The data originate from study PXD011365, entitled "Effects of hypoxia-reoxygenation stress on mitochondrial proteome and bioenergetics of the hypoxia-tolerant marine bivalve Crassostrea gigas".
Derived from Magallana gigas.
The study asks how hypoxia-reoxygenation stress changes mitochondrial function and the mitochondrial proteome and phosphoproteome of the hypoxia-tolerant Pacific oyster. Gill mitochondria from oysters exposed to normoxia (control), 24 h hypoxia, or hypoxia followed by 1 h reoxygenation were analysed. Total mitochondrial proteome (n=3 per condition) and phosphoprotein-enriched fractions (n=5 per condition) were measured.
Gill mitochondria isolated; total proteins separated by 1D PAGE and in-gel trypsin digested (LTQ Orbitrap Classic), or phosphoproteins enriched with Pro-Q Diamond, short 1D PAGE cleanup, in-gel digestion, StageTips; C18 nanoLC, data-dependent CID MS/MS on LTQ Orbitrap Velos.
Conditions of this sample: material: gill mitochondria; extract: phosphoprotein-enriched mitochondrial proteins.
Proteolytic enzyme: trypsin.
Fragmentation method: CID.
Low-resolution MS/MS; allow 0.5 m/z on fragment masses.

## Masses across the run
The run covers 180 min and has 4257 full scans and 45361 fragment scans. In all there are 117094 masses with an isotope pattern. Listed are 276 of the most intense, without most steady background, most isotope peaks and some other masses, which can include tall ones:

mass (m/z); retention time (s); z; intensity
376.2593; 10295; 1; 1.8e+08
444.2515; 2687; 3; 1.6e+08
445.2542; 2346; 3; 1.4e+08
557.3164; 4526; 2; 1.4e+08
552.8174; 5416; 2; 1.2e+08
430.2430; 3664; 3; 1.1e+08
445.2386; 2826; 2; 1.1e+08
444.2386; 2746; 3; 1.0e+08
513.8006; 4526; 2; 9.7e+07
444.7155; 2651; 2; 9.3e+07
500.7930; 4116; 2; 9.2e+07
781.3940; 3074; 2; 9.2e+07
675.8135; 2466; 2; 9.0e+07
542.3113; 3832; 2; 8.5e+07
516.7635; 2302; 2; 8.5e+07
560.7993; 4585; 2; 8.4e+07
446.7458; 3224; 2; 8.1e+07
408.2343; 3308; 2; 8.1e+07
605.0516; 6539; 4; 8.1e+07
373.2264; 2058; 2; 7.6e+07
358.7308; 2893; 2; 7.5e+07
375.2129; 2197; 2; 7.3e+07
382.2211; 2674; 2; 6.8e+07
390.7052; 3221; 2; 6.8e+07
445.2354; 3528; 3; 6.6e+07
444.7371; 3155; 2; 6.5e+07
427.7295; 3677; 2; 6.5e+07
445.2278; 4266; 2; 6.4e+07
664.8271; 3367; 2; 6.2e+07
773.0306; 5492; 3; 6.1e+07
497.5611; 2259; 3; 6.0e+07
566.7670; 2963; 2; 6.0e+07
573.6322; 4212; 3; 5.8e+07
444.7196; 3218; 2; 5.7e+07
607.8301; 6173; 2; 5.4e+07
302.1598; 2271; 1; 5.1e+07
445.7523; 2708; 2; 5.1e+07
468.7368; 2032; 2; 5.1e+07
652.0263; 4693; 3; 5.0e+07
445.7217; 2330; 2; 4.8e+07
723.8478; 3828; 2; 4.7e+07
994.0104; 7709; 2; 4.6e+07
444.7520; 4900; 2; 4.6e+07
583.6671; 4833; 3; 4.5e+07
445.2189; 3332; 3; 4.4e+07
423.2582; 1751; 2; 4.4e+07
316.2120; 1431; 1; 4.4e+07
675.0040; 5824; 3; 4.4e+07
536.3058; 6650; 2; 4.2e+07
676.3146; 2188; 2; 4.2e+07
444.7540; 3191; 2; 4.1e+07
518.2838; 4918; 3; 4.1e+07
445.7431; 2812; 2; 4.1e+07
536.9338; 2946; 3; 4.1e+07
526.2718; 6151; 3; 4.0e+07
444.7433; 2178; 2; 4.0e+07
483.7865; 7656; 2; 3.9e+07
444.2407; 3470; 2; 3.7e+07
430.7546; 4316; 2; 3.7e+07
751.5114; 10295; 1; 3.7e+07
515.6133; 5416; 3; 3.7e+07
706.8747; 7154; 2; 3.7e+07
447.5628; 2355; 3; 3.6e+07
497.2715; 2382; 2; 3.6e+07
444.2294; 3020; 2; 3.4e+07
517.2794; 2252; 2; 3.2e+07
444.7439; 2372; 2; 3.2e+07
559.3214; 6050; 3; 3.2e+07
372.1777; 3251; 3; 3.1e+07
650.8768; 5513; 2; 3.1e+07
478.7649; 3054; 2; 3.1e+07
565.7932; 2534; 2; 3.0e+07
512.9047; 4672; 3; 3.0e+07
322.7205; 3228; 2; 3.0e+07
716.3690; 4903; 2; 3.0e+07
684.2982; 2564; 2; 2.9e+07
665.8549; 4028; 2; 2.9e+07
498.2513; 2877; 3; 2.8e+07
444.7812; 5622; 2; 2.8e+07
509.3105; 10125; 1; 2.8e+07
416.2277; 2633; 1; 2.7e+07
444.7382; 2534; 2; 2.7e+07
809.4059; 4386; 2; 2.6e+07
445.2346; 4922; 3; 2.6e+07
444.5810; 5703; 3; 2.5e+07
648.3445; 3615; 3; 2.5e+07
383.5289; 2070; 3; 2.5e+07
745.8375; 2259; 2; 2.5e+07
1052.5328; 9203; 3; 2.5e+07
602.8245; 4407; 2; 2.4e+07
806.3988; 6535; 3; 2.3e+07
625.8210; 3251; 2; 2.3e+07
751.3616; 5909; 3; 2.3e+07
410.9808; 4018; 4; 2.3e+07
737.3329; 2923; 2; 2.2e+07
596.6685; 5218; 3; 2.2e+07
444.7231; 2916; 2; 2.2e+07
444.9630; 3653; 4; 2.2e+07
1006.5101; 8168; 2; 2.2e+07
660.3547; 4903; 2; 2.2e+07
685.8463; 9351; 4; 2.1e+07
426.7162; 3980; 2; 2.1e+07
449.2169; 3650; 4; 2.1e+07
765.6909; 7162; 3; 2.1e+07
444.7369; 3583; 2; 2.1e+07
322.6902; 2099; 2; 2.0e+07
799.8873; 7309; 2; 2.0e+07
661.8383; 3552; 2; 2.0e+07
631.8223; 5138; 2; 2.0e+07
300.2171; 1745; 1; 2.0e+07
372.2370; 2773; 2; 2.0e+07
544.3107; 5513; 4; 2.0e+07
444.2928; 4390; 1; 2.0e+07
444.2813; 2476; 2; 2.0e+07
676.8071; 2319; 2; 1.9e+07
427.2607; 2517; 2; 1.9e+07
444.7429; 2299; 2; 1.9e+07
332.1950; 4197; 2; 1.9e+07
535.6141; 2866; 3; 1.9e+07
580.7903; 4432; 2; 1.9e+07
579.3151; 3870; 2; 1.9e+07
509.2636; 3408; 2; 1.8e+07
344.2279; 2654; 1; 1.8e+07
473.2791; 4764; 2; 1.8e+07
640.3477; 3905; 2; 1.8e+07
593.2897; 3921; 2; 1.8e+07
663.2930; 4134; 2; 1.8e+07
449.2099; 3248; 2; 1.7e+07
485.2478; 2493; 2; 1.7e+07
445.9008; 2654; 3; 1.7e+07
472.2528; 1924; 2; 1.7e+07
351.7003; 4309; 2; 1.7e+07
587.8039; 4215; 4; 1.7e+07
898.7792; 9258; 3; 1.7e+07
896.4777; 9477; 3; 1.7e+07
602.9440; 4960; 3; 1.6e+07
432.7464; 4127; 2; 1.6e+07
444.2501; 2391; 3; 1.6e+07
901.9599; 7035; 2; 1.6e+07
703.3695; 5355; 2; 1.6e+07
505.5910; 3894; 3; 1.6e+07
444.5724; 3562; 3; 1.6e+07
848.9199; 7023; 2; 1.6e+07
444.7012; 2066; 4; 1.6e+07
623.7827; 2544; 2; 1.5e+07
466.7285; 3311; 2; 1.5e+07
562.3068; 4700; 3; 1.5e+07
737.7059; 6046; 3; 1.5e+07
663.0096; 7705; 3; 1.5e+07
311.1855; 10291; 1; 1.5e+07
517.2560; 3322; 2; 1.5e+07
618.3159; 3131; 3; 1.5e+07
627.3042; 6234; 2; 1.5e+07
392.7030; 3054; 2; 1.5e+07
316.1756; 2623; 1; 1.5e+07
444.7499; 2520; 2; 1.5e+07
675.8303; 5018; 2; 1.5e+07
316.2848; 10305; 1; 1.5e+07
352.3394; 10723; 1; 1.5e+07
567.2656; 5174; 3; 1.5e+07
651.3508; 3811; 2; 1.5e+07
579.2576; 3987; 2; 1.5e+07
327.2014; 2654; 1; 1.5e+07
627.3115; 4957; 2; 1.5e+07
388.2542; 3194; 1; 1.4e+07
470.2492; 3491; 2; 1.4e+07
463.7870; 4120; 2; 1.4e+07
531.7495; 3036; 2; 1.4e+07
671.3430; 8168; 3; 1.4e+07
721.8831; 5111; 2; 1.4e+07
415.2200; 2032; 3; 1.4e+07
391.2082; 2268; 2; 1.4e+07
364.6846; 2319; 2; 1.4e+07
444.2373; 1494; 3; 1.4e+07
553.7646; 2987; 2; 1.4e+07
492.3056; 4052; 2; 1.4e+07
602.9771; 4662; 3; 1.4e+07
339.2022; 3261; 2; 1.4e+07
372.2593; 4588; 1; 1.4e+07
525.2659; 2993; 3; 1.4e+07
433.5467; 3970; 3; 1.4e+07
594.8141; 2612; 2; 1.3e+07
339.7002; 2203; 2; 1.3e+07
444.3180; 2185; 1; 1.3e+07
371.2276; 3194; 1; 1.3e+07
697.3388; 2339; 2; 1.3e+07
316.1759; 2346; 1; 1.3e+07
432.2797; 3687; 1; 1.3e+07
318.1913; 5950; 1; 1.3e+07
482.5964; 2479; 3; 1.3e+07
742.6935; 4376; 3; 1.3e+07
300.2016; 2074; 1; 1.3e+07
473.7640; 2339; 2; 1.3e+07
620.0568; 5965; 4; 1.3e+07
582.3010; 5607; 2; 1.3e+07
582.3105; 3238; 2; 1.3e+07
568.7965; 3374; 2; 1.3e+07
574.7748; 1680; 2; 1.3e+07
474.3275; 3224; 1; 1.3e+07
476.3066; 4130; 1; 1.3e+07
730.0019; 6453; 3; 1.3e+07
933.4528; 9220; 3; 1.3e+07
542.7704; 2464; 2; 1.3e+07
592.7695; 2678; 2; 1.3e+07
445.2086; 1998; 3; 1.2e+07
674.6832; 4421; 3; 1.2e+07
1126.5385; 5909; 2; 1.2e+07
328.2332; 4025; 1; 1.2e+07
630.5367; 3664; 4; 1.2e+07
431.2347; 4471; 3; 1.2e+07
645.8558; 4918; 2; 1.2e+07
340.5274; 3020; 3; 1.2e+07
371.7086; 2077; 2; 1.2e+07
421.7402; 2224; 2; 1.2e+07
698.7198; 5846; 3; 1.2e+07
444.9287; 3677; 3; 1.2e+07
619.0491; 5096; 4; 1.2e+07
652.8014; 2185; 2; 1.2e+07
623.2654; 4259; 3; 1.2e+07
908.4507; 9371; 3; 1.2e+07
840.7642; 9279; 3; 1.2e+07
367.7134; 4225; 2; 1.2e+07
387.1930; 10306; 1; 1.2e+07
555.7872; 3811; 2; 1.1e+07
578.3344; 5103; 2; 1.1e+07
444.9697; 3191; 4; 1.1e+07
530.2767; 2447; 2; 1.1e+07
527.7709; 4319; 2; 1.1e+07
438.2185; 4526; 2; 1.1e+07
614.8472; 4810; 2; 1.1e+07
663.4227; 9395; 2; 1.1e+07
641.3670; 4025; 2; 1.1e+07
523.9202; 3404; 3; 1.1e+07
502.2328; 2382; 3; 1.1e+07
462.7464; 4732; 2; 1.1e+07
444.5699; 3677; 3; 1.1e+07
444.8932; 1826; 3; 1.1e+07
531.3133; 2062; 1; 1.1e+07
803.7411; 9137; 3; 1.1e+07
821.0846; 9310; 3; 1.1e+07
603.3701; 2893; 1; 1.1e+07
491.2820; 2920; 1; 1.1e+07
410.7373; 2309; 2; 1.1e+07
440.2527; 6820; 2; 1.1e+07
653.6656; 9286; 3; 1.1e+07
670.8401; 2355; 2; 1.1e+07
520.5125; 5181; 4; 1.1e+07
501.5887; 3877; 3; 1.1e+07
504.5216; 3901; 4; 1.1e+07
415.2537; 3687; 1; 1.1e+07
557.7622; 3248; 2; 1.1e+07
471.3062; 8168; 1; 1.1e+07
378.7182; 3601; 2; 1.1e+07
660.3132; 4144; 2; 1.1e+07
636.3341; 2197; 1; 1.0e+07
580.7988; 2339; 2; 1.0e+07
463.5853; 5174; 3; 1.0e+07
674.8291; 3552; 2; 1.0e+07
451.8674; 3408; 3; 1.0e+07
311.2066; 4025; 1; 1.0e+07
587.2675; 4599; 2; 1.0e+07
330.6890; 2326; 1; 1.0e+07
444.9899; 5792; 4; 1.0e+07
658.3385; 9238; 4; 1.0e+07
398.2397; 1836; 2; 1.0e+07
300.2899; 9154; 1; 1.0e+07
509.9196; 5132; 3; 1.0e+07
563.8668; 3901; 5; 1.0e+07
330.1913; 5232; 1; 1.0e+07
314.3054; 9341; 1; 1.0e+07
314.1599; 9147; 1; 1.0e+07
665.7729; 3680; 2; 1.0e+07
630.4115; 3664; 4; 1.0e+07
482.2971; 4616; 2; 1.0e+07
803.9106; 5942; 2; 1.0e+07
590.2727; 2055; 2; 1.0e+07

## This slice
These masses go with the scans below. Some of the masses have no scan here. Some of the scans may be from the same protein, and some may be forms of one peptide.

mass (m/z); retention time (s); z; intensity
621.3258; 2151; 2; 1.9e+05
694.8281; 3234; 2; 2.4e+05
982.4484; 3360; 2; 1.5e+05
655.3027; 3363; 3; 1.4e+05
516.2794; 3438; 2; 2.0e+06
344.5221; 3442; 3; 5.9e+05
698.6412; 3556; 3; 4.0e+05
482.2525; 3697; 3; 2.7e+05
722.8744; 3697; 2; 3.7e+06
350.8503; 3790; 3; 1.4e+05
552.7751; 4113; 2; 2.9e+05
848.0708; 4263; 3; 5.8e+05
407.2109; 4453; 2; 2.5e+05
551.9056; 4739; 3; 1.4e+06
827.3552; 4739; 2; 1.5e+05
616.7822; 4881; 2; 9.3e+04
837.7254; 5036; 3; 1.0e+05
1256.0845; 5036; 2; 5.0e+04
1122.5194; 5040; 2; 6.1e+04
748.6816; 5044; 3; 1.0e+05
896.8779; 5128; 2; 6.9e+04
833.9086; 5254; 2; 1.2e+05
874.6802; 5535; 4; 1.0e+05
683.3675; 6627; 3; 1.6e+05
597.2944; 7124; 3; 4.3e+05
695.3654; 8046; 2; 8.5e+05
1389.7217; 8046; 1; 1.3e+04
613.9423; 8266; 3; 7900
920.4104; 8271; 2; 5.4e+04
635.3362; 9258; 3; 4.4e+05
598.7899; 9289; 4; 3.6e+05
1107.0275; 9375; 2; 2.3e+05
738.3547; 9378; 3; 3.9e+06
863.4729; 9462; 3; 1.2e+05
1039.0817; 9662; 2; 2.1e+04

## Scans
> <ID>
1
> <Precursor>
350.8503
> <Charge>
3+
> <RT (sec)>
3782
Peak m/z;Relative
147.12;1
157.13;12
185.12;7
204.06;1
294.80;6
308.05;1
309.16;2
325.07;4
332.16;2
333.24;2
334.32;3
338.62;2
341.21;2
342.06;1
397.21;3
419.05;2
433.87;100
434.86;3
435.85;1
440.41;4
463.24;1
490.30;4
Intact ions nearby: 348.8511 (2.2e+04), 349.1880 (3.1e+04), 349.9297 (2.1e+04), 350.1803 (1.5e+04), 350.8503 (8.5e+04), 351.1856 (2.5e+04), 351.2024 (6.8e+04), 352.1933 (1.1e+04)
Proposed peptides:
- AIYDLHYR (almost certain, 98%)
Peaks accounted for: 157.13 -> a2 or y1-18, 185.12 -> b2, 294.80 -> y4^2, 433.87 -> y6^2, 490.30 -> y7^2

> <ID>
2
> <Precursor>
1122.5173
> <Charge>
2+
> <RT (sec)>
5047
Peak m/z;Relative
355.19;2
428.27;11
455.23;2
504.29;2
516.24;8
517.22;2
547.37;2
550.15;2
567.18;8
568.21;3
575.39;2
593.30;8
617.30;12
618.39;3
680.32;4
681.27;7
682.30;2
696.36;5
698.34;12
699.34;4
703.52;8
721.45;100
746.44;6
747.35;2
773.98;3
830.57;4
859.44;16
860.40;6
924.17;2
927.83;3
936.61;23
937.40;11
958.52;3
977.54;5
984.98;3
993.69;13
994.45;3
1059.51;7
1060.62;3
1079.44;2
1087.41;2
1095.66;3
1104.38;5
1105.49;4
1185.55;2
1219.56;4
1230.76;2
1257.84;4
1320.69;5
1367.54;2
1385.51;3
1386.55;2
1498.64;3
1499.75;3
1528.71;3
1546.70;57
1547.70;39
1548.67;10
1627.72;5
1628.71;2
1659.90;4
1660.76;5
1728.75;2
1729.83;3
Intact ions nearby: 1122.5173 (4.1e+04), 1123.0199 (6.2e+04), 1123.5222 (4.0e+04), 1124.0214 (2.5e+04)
Proposed peptides:
- EENPDLPETC[+57.0215]TVLETPQGSK (almost certain, 99%)
Peaks accounted for: 355.19 -> b3-18, 516.24 -> y5, 517.22 -> y5 13C, 567.18 -> b5-18, 617.30 -> y6, 618.39 -> y6 13C, 680.32 -> b6-18, 681.27 -> b6-17, 682.30 -> b6-17 13C, 698.34 -> b6, 699.34 -> b6 13C, 746.44 -> y7, 747.35 -> y7 13C, 773.98 -> y14^2, 830.57 -> y15^2, 859.44 -> y8, 860.40 -> y8 13C, 936.61 -> y17^2, 958.52 -> y9, 993.69 -> y18^2, 1059.51 -> y10, 1060.62 -> y10 13C, 1185.55 -> b10, 1219.56 -> y11, 1320.69 -> y12, 1367.54 -> b12-18, 1385.51 -> b12, 1386.55 -> b12 13C, 1498.64 -> b13, 1499.75 -> b13 13C, 1528.71 -> y14-18, 1546.70 -> y14, 1547.70 -> y14 13C, 1627.72 -> b14, 1628.71 -> b14 13C, 1659.90 -> y15, 1660.76 -> y15 13C, 1728.75 -> b15

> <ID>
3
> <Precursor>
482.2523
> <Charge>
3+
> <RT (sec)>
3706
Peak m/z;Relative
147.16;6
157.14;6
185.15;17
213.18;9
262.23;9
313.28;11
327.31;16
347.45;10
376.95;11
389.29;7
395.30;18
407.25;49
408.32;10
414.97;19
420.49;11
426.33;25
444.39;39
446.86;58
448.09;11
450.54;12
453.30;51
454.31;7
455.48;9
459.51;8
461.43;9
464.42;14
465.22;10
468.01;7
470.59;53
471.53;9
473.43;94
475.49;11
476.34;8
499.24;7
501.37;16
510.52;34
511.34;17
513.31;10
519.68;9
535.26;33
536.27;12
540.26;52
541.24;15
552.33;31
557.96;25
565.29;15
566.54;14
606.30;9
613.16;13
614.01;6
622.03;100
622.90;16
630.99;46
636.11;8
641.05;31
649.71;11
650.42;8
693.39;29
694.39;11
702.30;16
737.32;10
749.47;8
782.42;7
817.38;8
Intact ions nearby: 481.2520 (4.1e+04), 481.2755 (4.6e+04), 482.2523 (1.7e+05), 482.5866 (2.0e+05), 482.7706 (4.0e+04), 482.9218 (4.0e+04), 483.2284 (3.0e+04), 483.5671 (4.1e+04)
Proposed peptides:
- AIQLNPDSAQPYK (almost certain, 99%)
Peaks accounted for: 147.16 -> y1, 157.14 -> a2, 185.15 -> b2, 313.28 -> b3, 347.45 -> y6^2, 376.95 -> b7^2, 389.29 -> y3-18, 407.25 -> y3, 420.49 -> b8^2, 426.33 -> b4, 446.86 -> b9-18^2, 453.30 -> y8^2, 510.52 -> y9^2, 535.26 -> y4, 536.27 -> y4 13C, 540.26 -> b5, 541.24 -> b5 13C, 606.30 -> y5, 630.99 -> y11^2, 641.05 -> b12-18^2, 693.39 -> y6, 694.39 -> y6 13C

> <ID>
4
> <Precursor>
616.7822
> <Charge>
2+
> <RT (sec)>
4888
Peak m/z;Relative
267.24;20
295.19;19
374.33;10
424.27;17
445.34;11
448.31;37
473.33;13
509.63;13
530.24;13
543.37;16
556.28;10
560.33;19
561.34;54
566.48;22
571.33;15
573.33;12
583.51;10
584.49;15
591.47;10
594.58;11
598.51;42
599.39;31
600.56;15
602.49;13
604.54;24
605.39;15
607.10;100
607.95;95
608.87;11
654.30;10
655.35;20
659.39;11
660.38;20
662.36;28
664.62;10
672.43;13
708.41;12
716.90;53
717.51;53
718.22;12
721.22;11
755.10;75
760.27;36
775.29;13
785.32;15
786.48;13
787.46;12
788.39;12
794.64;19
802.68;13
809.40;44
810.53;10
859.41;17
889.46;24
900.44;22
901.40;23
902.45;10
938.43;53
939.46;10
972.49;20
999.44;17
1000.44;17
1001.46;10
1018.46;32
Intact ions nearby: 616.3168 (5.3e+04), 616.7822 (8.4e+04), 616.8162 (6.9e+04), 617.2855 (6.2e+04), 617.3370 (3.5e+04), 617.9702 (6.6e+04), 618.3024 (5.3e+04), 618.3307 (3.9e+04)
Proposed peptides:
- FFEFGSNEQK (more likely than not, 80%)
- something unlisted (less likely, 20%)
Peaks accounted for: 267.24 -> a2, 295.19 -> b2, 424.27 -> b3, 543.37 -> a4 or y9^2, 571.33 -> b4, 662.36 -> y6, 809.40 -> y7, 810.53 -> y7 13C, 938.43 -> y8, 939.46 -> y8 13C

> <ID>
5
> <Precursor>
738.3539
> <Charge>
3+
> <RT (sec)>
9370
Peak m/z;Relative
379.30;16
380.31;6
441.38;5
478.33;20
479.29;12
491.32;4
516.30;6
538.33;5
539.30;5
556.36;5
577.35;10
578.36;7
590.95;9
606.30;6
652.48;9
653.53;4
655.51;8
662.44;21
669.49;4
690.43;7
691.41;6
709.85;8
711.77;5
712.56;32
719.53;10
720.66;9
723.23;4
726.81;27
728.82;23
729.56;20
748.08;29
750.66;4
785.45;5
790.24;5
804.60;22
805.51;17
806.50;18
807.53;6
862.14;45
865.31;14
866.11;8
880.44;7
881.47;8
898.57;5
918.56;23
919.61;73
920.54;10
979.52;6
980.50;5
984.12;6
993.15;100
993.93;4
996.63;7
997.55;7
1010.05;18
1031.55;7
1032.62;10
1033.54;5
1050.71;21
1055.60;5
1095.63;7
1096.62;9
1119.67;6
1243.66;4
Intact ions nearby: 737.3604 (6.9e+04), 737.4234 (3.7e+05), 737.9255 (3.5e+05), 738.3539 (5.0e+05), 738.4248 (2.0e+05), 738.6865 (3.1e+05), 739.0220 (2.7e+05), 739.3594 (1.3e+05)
Proposed peptides:
- LDFDDLANEWLHEVSPNAK (almost certain, 99%)
Peaks accounted for: 441.38 -> y8^2, 491.32 -> b4, 516.30 -> y5, 590.95 -> y10^2, 606.30 -> b5, 655.51 -> y11^2, 662.44 -> y17^3, 712.56 -> y12^2, 719.53 -> b6, 726.81 -> b12-17^2 or b12-18^2, 748.08 -> y13^2, 790.24 -> b7, 804.60 -> y14^2, 862.14 -> y15^2, 881.47 -> y8, 919.61 -> y16^2, 993.15 -> y17^2, 1050.71 -> y18^2

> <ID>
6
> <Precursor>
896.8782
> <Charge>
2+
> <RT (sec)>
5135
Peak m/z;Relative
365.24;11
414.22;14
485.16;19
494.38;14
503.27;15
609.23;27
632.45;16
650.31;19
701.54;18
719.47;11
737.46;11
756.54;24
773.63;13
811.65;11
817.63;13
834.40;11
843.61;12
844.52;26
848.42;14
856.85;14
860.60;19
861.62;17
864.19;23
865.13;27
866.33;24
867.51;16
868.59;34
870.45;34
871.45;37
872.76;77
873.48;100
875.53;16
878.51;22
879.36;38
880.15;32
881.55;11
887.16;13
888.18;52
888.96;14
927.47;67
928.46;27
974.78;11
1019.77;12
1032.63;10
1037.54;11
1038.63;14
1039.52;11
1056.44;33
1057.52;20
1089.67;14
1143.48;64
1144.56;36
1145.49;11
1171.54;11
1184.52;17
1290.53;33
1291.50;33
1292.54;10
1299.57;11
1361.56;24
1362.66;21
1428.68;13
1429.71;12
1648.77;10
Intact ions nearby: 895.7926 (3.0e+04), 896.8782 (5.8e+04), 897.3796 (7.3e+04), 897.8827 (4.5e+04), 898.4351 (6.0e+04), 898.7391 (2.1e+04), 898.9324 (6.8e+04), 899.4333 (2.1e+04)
Proposed peptides:
- SAAMAAFSEGNFDEAM[+15.9949]K (almost certain, 99%)
Peaks accounted for: 365.24 -> y3, 414.22 -> b5-18, 485.16 -> b6-18, 494.38 -> y4, 503.27 -> b6, 609.23 -> y5, 650.31 -> b7, 737.46 -> b8, 844.52 -> y16-18^2, 848.42 -> b9-18, 870.45 -> y7, 888.18 -> prec-18^2, 927.47 -> y8, 928.46 -> y8 13C, 1037.54 -> b11, 1056.44 -> y9, 1057.52 -> y9 13C, 1143.48 -> y10, 1144.56 -> y10 13C, 1184.52 -> b12, 1290.53 -> y11, 1291.50 -> y11 13C, 1299.57 -> b13, 1361.56 -> y12, 1362.66 -> y12 13C, 1428.68 -> b14, 1429.71 -> b14 13C

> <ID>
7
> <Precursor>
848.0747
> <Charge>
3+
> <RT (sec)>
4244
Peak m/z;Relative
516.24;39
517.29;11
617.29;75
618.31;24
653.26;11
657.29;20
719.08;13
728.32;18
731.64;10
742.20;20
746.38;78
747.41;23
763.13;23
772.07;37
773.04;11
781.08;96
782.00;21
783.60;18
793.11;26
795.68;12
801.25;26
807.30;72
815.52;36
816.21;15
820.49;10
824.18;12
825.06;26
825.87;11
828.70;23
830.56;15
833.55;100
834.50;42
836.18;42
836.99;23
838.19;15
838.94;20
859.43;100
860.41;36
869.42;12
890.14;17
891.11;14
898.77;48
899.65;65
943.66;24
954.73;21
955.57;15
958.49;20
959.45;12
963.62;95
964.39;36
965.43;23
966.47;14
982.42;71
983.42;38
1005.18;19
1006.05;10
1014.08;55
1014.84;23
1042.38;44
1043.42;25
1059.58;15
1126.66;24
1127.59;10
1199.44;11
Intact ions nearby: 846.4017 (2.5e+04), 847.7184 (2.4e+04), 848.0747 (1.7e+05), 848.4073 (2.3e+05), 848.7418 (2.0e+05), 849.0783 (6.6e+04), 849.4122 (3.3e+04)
Proposed peptides:
- QREENPDLPETC[+71.0371]TVLETPQGSK (less likely, 35%)
- something unlisted (more likely than not, 65%)
Peaks accounted for: 516.24 -> y5, 517.29 -> y5 13C, 617.29 -> y6, 618.31 -> y6 13C, 657.29 -> b5, 728.32 -> y7-18, 746.38 -> y7, 747.41 -> y7 13C, 781.08 -> y14^2, 793.11 -> b13^2, 833.55 -> b14-18^2, 859.43 -> y8, 860.41 -> y8 13C, 869.42 -> b7, 898.77 -> b15^2, 943.66 -> y17^2, 958.49 -> y9, 959.45 -> y9 13C, 963.62 -> b16^2, 982.42 -> b8, 983.42 -> b8 13C, 1014.08 -> b17^2, 1059.58 -> y10, 1126.66 -> b19^2

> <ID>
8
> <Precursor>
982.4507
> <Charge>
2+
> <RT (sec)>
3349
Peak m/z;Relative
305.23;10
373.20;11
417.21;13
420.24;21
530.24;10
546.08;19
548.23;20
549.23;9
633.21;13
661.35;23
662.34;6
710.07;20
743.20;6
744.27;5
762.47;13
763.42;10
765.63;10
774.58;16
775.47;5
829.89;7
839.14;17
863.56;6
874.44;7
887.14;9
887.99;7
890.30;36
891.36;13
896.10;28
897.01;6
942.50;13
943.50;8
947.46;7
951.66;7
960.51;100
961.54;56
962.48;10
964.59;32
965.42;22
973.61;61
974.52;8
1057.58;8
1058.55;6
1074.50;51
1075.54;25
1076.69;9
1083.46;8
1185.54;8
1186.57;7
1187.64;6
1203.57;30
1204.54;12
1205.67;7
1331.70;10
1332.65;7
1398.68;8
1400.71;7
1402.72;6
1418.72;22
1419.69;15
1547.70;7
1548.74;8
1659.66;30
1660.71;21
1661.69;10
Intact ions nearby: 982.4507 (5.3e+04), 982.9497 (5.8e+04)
Proposed peptides:
- [+42.0106]-MNEESQENPTTLKDGTK (almost certain, 99%)
Peaks accounted for: 305.23 -> y3, 417.21 -> b3, 420.24 -> y4, 530.24 -> y5-18, 546.08 -> b4, 548.23 -> y5, 549.23 -> y5 13C, 633.21 -> b5, 661.35 -> y6, 662.34 -> y6 13C, 710.07 -> y13^2, 743.20 -> b6-18, 762.47 -> y7, 774.58 -> y14^2, 829.89 -> y15-18^2, 839.14 -> y15^2, 863.56 -> y8, 890.30 -> b7, 891.36 -> b7 13C, 896.10 -> y16^2, 942.50 -> y9-18, 960.51 -> y9, 961.54 -> y9 13C, 973.61 -> prec-18^2, 1057.58 -> y10-17, 1058.55 -> y10-17 13C, 1074.50 -> y10, 1075.54 -> y10 13C, 1083.46 -> b9-18, 1185.54 -> y11-18, 1203.57 -> y11, 1204.54 -> y11 13C, 1331.70 -> y12, 1332.65 -> y12 13C, 1398.68 -> b12-18, 1400.71 -> y13-18, 1418.72 -> y13, 1419.69 -> y13 13C, 1547.70 -> y14, 1548.74 -> y14 13C, 1659.66 -> b14, 1660.71 -> b14 13C

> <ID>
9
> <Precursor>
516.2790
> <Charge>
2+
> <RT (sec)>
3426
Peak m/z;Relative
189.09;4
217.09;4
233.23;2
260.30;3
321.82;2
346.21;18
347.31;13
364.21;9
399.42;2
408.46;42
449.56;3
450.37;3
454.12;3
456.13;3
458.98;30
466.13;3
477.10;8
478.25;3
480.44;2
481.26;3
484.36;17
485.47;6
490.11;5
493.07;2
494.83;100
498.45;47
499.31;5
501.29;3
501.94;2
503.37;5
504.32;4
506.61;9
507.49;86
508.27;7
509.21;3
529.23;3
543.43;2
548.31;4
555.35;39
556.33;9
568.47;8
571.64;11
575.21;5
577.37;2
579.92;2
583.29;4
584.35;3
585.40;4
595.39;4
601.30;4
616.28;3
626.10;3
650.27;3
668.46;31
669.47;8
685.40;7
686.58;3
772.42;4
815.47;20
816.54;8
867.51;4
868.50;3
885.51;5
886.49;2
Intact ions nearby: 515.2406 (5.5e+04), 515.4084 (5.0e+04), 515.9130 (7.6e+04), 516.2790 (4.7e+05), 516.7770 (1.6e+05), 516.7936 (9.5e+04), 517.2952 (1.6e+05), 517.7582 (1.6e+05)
Proposed peptides:
- DTFLAHSLK (almost certain, 99%)
Peaks accounted for: 189.09 -> a2, 217.09 -> b2, 260.30 -> y2, 346.21 -> b3-18, 347.31 -> y3, 364.21 -> b3, 408.46 -> y7^2, 458.98 -> y8^2, 484.36 -> y4, 485.47 -> y4 13C, 507.49 -> prec-18^2, 548.31 -> b5, 555.35 -> y5, 556.33 -> y5 13C, 668.46 -> y6, 669.47 -> y6 13C, 685.40 -> b6, 686.58 -> b6 13C, 772.42 -> b7, 815.47 -> y7, 816.54 -> y7 13C, 867.51 -> b8-18, 868.50 -> b8-18 13C, 885.51 -> b8, 886.49 -> b8 13C

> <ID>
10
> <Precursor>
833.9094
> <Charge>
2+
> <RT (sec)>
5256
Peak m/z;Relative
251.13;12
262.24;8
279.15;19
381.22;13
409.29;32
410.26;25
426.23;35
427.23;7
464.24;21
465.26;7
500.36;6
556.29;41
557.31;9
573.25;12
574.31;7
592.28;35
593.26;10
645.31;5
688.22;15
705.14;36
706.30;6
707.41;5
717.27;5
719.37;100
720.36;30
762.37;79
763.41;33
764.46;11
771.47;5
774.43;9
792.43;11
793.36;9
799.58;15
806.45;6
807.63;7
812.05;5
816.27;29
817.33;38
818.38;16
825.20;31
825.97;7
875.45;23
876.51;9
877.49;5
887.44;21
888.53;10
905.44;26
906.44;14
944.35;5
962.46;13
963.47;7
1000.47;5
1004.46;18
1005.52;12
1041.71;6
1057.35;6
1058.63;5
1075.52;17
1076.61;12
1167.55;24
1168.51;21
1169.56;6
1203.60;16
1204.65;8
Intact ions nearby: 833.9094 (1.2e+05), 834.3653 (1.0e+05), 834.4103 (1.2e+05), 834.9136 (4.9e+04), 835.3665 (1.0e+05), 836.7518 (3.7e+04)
Proposed peptides:
- VATEVYELGLQC[+57.0215]ER (almost certain, 99%)
Peaks accounted for: 464.24 -> y3, 465.26 -> y3 13C, 500.36 -> b5, 592.28 -> y4, 593.26 -> y4 13C, 645.31 -> b6-18, 688.22 -> y5-17, 705.14 -> y5, 706.30 -> y5 13C, 762.37 -> y6, 763.41 -> y6 13C, 774.43 -> b7-18, 792.43 -> b7, 825.20 -> prec-18^2, 875.45 -> y7, 876.51 -> y7 13C, 887.44 -> b8-18, 888.53 -> b8-18 13C, 905.44 -> b8, 906.44 -> b8 13C, 944.35 -> b9-18, 962.46 -> b9, 963.47 -> b9 13C, 1004.46 -> y8, 1005.52 -> y8 13C, 1075.52 -> b10, 1076.61 -> b10 13C, 1167.55 -> y9, 1168.51 -> y9 13C, 1203.60 -> b11, 1204.65 -> b11 13C

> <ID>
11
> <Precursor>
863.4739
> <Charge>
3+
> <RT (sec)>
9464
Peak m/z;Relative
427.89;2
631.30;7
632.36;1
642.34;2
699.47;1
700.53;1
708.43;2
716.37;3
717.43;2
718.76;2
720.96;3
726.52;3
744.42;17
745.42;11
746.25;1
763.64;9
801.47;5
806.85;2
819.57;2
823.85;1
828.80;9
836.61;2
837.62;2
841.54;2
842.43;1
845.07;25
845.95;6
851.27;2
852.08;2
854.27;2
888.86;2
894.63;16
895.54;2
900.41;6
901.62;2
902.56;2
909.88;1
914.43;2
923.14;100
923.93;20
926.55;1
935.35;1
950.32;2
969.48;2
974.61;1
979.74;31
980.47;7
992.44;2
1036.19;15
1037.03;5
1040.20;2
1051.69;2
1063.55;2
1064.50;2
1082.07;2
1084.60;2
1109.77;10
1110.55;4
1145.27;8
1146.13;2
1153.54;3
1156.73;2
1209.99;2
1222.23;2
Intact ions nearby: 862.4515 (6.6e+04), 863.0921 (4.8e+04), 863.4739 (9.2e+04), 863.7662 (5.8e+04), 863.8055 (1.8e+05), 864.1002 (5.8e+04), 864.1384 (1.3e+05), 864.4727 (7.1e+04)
Proposed peptides:
- GLEAFLLGVYNLETTLPDGKPNVK (highly likely, 90%)
Peaks accounted for: 631.30 -> b6, 632.36 -> b6 13C, 716.37 -> a7, 726.52 -> b7-18, 744.42 -> b7, 763.64 -> y14^2, 801.47 -> b8, 845.07 -> y15^2, 854.27 -> y8, 894.63 -> y16^2, 900.41 -> b9, 923.14 -> y17^2, 979.74 -> y18^2, 1036.19 -> y19^2, 1063.55 -> b10, 1064.50 -> b10 13C, 1109.77 -> y20^2, 1145.27 -> y21^2

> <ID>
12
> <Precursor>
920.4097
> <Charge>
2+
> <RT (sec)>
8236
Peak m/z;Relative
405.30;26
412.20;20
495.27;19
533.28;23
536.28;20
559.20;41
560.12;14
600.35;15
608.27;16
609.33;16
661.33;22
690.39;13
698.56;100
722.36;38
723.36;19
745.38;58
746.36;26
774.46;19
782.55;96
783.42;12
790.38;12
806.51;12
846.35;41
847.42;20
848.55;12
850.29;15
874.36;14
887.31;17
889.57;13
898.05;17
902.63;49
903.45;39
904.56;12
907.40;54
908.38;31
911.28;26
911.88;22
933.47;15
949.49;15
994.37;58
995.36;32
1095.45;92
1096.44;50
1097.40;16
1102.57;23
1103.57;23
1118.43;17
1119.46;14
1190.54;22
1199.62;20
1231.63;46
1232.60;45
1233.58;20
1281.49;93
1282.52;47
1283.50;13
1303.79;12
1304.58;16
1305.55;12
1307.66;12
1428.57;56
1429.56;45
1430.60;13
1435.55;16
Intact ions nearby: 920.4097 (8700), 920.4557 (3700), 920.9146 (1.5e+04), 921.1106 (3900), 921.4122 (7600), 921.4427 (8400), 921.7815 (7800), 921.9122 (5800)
Proposed peptides:
- DPAQFWTSGQWMTER (almost certain, 99%)
Peaks accounted for: 405.30 -> y3, 412.20 -> b4, 536.28 -> y4, 559.20 -> b5, 560.12 -> b5 13C, 722.36 -> y5, 723.36 -> y5 13C, 745.38 -> b6, 746.36 -> b6 13C, 846.35 -> b7, 847.42 -> b7 13C, 850.29 -> y6, 907.40 -> y7, 908.38 -> y7 13C, 911.28 -> prec-18^2, 933.47 -> b8, 994.37 -> y8, 995.36 -> y8 13C, 1095.45 -> y9, 1096.44 -> y9 13C, 1118.43 -> b10, 1119.46 -> b10 13C, 1281.49 -> y10, 1282.52 -> y10 13C, 1304.58 -> b11, 1305.55 -> b11 13C, 1428.57 -> y11, 1429.56 -> y11 13C, 1435.55 -> b12

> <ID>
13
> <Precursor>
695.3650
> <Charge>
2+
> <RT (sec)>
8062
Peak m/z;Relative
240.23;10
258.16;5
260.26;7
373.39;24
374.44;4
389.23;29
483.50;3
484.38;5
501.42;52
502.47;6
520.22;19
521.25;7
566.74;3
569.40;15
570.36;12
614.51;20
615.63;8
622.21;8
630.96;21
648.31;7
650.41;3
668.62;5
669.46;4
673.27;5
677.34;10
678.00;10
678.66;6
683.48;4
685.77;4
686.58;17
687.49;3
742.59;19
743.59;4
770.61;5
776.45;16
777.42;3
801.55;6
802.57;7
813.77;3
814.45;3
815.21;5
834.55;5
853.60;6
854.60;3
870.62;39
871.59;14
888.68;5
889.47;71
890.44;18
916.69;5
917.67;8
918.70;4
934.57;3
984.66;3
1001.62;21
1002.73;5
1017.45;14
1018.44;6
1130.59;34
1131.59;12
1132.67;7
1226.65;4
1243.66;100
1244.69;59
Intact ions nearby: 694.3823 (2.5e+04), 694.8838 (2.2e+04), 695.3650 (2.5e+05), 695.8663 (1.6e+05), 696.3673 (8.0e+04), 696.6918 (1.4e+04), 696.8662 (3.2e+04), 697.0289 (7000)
Proposed peptides:
- [+42.0106]-SQMMQQLQLLK (almost certain, 99%)
Peaks accounted for: 240.23 -> b2-18, 258.16 -> b2, 260.26 -> y2, 373.39 -> y3, 374.44 -> y3 13C, 389.23 -> b3, 483.50 -> y4-18, 484.38 -> y4-17, 501.42 -> y4, 502.47 -> y4 13C, 520.22 -> b4, 521.25 -> b4 13C, 614.51 -> y5, 615.63 -> y5 13C, 630.96 -> y10^2, 648.31 -> b5, 686.58 -> prec-18^2, 742.59 -> y6, 743.59 -> y6 13C, 776.45 -> b6, 777.42 -> b6 13C, 853.60 -> y7-17, 854.60 -> y7-17 13C, 870.62 -> y7, 871.59 -> y7 13C, 889.47 -> b7, 890.44 -> b7 13C, 984.66 -> y8-17, 1001.62 -> y8, 1002.73 -> y8 13C, 1017.45 -> b8, 1018.44 -> b8 13C, 1130.59 -> b9, 1131.59 -> b9 13C, 1226.65 -> b10-17, 1243.66 -> b10, 1244.69 -> b10 13C

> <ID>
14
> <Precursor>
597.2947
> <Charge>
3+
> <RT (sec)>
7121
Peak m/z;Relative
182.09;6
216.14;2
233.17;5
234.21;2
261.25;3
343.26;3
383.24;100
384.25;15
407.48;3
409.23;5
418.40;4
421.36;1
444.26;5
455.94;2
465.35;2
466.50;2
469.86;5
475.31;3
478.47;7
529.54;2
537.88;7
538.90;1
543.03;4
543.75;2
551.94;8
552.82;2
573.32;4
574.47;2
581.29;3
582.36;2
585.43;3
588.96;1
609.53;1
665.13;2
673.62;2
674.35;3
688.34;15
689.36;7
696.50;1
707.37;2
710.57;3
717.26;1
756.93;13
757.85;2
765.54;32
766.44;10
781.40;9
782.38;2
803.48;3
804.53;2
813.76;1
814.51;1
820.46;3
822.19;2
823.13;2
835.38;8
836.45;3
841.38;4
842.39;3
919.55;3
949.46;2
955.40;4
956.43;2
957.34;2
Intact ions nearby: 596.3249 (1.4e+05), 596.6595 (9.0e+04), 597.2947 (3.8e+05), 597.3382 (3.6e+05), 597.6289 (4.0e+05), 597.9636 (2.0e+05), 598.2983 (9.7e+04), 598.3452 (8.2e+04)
Proposed peptides:
- FIWHAWNFDEPISK (almost certain, 99%)
Peaks accounted for: 233.17 -> a2, 261.25 -> b2, 409.23 -> y7-18^2, 418.40 -> y7^2, 444.26 -> y4, 475.31 -> y8^2, 551.94 -> b8^2, 573.32 -> y5, 574.47 -> y5 13C, 688.34 -> y6, 689.36 -> y6 13C, 765.54 -> y12^2, 835.38 -> y7, 836.45 -> y7 13C, 841.38 -> b6, 949.46 -> y8, 955.40 -> b7, 956.43 -> b7 13C

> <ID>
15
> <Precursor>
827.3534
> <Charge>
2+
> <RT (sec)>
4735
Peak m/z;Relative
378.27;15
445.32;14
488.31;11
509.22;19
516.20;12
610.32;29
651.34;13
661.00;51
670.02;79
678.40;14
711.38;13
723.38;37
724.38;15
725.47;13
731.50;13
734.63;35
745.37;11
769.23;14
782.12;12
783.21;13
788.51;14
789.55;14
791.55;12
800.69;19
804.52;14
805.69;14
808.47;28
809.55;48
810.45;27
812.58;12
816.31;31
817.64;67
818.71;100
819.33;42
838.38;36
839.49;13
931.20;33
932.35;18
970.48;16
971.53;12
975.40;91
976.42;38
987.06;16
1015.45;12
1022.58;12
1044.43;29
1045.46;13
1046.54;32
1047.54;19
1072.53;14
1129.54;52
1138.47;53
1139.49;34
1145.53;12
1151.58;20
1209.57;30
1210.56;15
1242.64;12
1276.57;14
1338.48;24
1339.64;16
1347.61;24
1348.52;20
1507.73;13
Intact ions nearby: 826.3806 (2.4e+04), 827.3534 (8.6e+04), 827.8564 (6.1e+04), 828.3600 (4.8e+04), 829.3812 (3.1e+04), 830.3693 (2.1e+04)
Proposed peptides:
- WEEAYHDLTMAC[+57.0215]K (almost certain, 99%)
Peaks accounted for: 378.27 -> y3, 488.31 -> y8^2 or a4, 509.22 -> y4, 516.20 -> b4, 610.32 -> y5, 651.34 -> a5, 670.02 -> y11^2, 723.38 -> y6, 724.38 -> y6 13C, 734.63 -> y12^2, 816.31 -> b6, 818.71 -> prec-18^2, 819.33 -> prec-17^2, 838.38 -> y7, 839.49 -> y7 13C, 931.20 -> b7, 932.35 -> b7 13C, 975.40 -> y8, 976.42 -> y8 13C, 1044.43 -> b8, 1045.46 -> b8 13C, 1138.47 -> y9, 1139.49 -> y9 13C, 1145.53 -> b9, 1209.57 -> y10, 1210.56 -> y10 13C, 1276.57 -> b10, 1338.48 -> y11, 1339.64 -> y11 13C, 1347.61 -> b11, 1348.52 -> b11 13C, 1507.73 -> b12

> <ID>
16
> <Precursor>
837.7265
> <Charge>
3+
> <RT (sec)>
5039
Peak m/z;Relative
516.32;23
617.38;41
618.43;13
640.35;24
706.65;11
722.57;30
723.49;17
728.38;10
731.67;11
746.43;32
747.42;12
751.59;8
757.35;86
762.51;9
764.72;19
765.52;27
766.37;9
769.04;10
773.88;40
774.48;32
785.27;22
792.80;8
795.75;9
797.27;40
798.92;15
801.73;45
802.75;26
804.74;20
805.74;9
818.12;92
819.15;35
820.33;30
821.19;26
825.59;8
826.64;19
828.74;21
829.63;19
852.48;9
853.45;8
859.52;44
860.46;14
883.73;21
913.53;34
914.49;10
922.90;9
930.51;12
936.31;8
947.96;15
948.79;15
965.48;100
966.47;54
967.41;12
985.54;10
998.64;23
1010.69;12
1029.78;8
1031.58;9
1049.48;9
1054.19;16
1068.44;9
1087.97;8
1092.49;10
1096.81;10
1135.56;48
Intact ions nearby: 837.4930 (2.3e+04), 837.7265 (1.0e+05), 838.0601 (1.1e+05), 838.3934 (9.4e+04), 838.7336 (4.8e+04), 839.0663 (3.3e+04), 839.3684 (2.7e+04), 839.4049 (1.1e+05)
Relative to scan 2, the neutral mass is about 267.14 Da heavier. Recurring here: scan 2's y5, y6, y7, y8 and y14^2. Shifted by that mass: that scan's b6 to 965.48 (b8 here).
Proposed peptides:
- [-17.0265]-QREENPDLPETC[+57.0215]TVLETPQGSK (highly likely, 90%)
Peaks accounted for: 516.32 -> y5, 617.38 -> y6, 618.43 -> y6 13C, 640.35 -> b5, 728.38 -> y7-18, 746.43 -> y7, 747.42 -> y7 13C, 773.88 -> y14^2, 852.48 -> b7, 859.52 -> y8, 860.46 -> y8 13C, 883.73 -> b15^2, 947.96 -> b16^2, 965.48 -> b8, 966.47 -> b8 13C, 998.64 -> b17^2

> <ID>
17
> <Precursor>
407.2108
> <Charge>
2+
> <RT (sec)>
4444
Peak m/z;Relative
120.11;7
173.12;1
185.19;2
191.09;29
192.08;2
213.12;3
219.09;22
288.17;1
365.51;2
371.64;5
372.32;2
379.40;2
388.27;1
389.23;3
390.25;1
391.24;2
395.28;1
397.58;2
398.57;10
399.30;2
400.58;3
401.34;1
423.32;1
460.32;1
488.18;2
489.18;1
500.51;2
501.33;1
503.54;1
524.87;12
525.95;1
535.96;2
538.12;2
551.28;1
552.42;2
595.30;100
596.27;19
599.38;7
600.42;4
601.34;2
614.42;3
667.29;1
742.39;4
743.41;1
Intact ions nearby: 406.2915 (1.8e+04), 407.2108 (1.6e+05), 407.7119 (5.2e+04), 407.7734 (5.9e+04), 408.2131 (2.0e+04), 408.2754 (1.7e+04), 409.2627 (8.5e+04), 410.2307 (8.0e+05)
Proposed peptides:
- AFGDYLK (almost certain, 99%)
Peaks accounted for: 120.11 -> F immonium, 191.09 -> a2, 219.09 -> b2, 371.64 -> y6^2, 391.24 -> b4, 595.30 -> y5, 596.27 -> y5 13C, 742.39 -> y6, 743.41 -> y6 13C

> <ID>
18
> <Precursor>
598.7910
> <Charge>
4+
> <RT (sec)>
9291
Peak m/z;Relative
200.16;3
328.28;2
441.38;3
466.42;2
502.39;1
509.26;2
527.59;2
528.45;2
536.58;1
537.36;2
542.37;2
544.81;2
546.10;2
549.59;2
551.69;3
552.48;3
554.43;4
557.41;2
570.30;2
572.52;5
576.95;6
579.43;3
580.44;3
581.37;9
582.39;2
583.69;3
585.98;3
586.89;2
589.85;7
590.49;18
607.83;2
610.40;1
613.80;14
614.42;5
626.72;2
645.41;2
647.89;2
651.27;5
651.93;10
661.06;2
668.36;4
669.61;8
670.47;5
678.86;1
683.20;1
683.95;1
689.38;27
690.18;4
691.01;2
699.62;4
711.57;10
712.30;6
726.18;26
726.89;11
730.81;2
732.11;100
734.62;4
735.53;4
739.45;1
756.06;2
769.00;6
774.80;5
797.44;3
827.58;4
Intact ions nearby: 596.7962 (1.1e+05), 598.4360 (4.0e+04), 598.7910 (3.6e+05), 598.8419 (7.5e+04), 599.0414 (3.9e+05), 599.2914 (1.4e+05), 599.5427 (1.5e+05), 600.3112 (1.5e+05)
Proposed peptides:
- AQQLLGKWEEAYHDLTMAC[+57.0215]K (almost certain, 99%)
Peaks accounted for: 200.16 -> b2, 441.38 -> b4, 554.43 -> b5, 613.80 -> y15^3, 669.61 -> y11^2, 689.38 -> y17^3, 711.57 -> a7, 732.11 -> y18^3, 827.58 -> y13^2

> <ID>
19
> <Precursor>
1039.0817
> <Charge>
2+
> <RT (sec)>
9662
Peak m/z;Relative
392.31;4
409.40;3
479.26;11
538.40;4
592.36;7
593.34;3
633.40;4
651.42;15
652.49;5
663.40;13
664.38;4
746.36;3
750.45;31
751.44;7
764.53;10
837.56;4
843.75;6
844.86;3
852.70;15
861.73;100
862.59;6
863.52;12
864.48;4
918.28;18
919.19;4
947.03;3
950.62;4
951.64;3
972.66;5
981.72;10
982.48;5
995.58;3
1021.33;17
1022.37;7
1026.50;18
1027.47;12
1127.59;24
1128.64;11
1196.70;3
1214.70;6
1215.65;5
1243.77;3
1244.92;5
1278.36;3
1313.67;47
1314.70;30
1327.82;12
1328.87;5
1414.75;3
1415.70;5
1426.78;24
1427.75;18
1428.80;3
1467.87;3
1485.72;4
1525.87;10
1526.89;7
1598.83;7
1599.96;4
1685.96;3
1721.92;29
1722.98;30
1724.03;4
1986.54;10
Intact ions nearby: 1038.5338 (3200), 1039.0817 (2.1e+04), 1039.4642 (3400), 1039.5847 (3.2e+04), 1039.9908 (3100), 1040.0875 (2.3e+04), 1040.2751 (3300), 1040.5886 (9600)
Proposed peptides:
- ELIPVVIWTYLSALSTSGK (almost certain, 99%)
Peaks accounted for: 392.31 -> y4, 479.26 -> y5, 592.36 -> y6, 593.34 -> y6 13C, 633.40 -> b6-18, 651.42 -> b6, 652.49 -> b6 13C, 663.40 -> y7, 664.38 -> y7 13C, 746.36 -> b7-18, 750.45 -> y8, 751.44 -> y8 13C, 764.53 -> b7, 852.70 -> y16-18^2, 861.73 -> y16^2, 863.52 -> y9, 864.48 -> y9 13C, 918.28 -> y17^2, 950.62 -> b8, 951.64 -> b8 13C, 1026.50 -> y10, 1027.47 -> y10 13C, 1127.59 -> y11, 1128.64 -> y11 13C, 1196.70 -> b10-18, 1214.70 -> b10, 1215.65 -> b10 13C, 1313.67 -> y12, 1314.70 -> y12 13C, 1327.82 -> b11, 1328.87 -> b11 13C, 1414.75 -> b12, 1426.78 -> y13, 1427.75 -> y13 13C, 1467.87 -> b13-18, 1485.72 -> b13, 1525.87 -> y14, 1526.89 -> y14 13C, 1598.83 -> b14, 1599.96 -> b14 13C, 1685.96 -> b15, 1721.92 -> y16, 1722.98 -> y16 13C

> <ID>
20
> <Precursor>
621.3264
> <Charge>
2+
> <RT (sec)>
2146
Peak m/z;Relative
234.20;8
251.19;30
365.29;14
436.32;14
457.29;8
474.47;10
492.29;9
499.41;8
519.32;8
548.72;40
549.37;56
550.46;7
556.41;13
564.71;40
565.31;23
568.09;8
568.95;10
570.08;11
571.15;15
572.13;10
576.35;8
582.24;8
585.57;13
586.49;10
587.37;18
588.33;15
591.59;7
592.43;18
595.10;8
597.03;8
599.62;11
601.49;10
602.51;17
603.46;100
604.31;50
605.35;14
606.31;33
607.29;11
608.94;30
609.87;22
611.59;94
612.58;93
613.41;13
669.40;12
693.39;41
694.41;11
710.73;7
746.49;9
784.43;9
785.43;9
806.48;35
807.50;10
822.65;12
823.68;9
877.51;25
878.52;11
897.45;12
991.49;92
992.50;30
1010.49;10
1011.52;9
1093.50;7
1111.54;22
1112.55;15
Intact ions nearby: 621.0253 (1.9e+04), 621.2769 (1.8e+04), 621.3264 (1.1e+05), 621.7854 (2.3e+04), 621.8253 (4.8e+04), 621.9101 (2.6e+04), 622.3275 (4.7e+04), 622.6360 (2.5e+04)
Proposed peptides:
- IHNALSSAAAMR (almost certain, 99%)
Peaks accounted for: 251.19 -> b2, 365.29 -> b3, 436.32 -> b4, 519.32 -> y5, 549.37 -> b5, 550.46 -> b5 13C, 564.71 -> y11^2, 606.31 -> y6, 607.29 -> y6 13C, 693.39 -> y7, 694.41 -> y7 13C, 806.48 -> y8, 807.50 -> y8 13C, 877.51 -> y9, 878.52 -> y9 13C, 991.49 -> y10, 992.50 -> y10 13C, 1111.54 -> y11-17, 1112.55 -> y11-17 13C

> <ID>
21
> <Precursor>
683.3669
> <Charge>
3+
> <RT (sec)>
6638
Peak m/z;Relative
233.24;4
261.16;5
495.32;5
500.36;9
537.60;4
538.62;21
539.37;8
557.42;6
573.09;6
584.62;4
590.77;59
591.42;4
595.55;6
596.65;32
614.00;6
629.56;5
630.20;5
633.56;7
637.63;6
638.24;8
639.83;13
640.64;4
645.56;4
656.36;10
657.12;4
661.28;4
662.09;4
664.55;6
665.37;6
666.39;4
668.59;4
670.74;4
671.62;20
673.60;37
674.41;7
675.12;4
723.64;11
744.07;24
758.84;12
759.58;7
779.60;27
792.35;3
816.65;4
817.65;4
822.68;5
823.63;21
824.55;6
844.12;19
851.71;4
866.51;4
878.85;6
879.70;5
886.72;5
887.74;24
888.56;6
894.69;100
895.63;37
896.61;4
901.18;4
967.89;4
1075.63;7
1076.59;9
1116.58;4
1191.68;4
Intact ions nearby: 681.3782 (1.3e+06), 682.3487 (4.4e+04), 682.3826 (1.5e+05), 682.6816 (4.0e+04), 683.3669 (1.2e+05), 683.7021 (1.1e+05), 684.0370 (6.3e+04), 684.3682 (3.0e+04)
Proposed peptides:
- LFTEAIM[+15.9949]INPHSALLYAK (almost certain, 99%)
Peaks accounted for: 233.24 -> a2, 261.16 -> b2, 500.36 -> y9^2, 590.77 -> y16-18^3, 596.65 -> y16^3, 614.00 -> y11^2, 639.83 -> y17-18^3, 744.07 -> y13^2, 779.60 -> y14^2, 844.12 -> y15^2, 894.69 -> y16^2

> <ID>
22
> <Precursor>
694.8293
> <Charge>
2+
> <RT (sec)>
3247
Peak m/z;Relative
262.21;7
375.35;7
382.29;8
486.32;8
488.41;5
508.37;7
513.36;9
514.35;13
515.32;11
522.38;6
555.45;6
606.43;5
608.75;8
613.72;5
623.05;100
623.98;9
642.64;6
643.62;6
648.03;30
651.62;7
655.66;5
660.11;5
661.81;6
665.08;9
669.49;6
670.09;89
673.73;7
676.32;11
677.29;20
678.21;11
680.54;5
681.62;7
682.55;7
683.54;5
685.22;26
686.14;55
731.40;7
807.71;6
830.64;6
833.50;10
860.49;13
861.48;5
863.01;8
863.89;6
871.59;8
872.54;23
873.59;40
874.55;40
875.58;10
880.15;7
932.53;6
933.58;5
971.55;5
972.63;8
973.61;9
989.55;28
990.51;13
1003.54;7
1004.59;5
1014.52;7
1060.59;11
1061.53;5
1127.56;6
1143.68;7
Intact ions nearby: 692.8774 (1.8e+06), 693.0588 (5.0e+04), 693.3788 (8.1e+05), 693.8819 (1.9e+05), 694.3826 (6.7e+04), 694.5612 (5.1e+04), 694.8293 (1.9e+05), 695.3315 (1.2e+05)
Proposed peptides:
- SGPSAEENEILDK (almost certain, 99%)
Peaks accounted for: 262.21 -> y2, 375.35 -> y3, 382.29 -> b5-18, 486.32 -> y8-18^2, 488.41 -> y4, 623.05 -> y11^2, 686.14 -> prec-18^2, 731.40 -> y6, 860.49 -> y7, 861.48 -> y7 13C, 971.55 -> y8-18, 989.55 -> y8, 990.51 -> y8 13C, 1014.52 -> b10, 1060.59 -> y9, 1061.53 -> y9 13C, 1127.56 -> b11

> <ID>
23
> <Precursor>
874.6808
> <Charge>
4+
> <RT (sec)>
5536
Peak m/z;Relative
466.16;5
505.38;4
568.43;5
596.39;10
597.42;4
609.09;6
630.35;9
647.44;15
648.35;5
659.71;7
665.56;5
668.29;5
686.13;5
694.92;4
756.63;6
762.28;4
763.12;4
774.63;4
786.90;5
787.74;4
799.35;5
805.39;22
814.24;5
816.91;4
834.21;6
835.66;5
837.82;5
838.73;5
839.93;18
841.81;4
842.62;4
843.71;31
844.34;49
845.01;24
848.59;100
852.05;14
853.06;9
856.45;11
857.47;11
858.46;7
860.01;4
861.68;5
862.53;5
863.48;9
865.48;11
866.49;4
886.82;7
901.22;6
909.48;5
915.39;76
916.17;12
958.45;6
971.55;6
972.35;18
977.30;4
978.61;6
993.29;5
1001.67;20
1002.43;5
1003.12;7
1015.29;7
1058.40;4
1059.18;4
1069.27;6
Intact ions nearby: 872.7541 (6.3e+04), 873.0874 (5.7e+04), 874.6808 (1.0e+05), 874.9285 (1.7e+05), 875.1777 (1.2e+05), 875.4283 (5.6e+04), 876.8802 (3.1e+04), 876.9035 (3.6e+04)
Proposed peptides: unknown

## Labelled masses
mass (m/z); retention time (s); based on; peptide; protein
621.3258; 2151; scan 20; IHNALSSAAAMR; Protein aidB (K1Q7J4)
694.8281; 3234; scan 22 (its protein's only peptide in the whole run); SGPSAEENEILDK; THD domain-containing protein (A0A8W8IJD5) (rests on one peptide)
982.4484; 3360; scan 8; [+42.0106]-MNEESQENPTTLKDGTK; TraB domain-containing protein (A0A8W8M6V3)
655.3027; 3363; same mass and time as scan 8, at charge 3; [+42.0106]-MNEESQENPTTLKDGTK; TraB domain-containing protein (A0A8W8M6V3)
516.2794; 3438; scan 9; DTFLAHSLK; TraB domain-containing protein (A0A8W8M6V3)
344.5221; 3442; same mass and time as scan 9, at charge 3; DTFLAHSLK; TraB domain-containing protein (A0A8W8M6V3)
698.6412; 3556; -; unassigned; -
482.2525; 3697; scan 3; AIQLNPDSAQPYK; STI1 domain-containing protein (A0A8W8L8F8)
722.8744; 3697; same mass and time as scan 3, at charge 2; AIQLNPDSAQPYK; STI1 domain-containing protein (A0A8W8L8F8)
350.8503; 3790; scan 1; AIYDLHYR; Hyccin (A0A8W8KP09)
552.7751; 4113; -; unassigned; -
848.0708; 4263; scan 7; QREENPDLPETC[+71.0371]TVLETPQGSK (only a guess); TraB domain-containing protein (A0A8W8M6V3), if the peptide is right
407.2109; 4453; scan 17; AFGDYLK; Protein aidB (K1Q7J4)
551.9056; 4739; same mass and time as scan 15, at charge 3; WEEAYHDLTMAC[+57.0215]K; STI1 domain-containing protein (A0A8W8L8F8)
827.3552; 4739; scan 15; WEEAYHDLTMAC[+57.0215]K; STI1 domain-containing protein (A0A8W8L8F8)
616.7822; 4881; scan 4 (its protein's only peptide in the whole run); FFEFGSNEQK (uncertain); Pumilio-like protein 2 (K1RKR8), if the peptide is right (rests on one peptide)
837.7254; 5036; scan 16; [-17.0265]-QREENPDLPETC[+57.0215]TVLETPQGSK; TraB domain-containing protein (A0A8W8M6V3)
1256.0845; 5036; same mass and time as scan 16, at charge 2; [-17.0265]-QREENPDLPETC[+57.0215]TVLETPQGSK; TraB domain-containing protein (A0A8W8M6V3)
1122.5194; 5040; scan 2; EENPDLPETC[+57.0215]TVLETPQGSK; TraB domain-containing protein (A0A8W8M6V3)
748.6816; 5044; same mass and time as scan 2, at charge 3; EENPDLPETC[+57.0215]TVLETPQGSK; TraB domain-containing protein (A0A8W8M6V3)
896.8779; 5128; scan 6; SAAMAAFSEGNFDEAM[+15.9949]K; a variant or close relative of STI1 domain-containing protein (A0A8W8L8F8)
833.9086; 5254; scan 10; VATEVYELGLQC[+57.0215]ER; a variant or close relative of Protein aidB (K1Q7J4)
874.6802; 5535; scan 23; unassigned; -
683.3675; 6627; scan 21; LFTEAIM[+15.9949]INPHSALLYAK; STI1 domain-containing protein (A0A8W8L8F8)
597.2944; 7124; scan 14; FIWHAWNFDEPISK; TraB domain-containing protein (A0A8W8M6V3)
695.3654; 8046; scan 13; [+42.0106]-SQMMQQLQLLK; STI1 domain-containing protein (A0A8W8L8F8)
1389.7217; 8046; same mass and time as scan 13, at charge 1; [+42.0106]-SQMMQQLQLLK; STI1 domain-containing protein (A0A8W8L8F8)
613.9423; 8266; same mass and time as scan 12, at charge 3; DPAQFWTSGQWMTER; Protein aidB (K1Q7J4)
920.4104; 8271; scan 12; DPAQFWTSGQWMTER; Protein aidB (K1Q7J4)
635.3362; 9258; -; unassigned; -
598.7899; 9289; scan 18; AQQLLGKWEEAYHDLTMAC[+57.0215]K; STI1 domain-containing protein (A0A8W8L8F8)
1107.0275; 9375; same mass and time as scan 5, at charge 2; LDFDDLANEWLHEVSPNAK; STI1 domain-containing protein (A0A8W8L8F8)
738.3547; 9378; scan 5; LDFDDLANEWLHEVSPNAK; STI1 domain-containing protein (A0A8W8L8F8)
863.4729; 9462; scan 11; GLEAFLLGVYNLETTLPDGKPNVK; Hyccin (A0A8W8KP09)
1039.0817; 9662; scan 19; ELIPVVIWTYLSALSTSGK; Hyccin (A0A8W8KP09)

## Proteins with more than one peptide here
- Scans 1, 11 and 19: 3 peptides of Hyccin (A0A8W8KP09, Magallana gigas). These scans cover residues 76-94, 99-122 and 281-288 of its 502 residues.
- Scans 2, 8, 9, 14 and 16: 5 peptides of TraB domain-containing protein (A0A8W8M6V3, Magallana gigas). These scans cover residues 28-44, 105-126, 264-277 and 312-320 of its 407 residues. Scan 7 may belong here too.
- Scans 3, 5, 6, 13, 15, 18 and 21: 7 peptides of STI1 domain-containing protein (A0A8W8L8F8, Magallana gigas) or of its close relatives.
- Scans 10, 12, 17 and 20: 4 peptides of Protein aidB (CGI_10017141, K1Q7J4, Magallana gigas) or of its close relatives.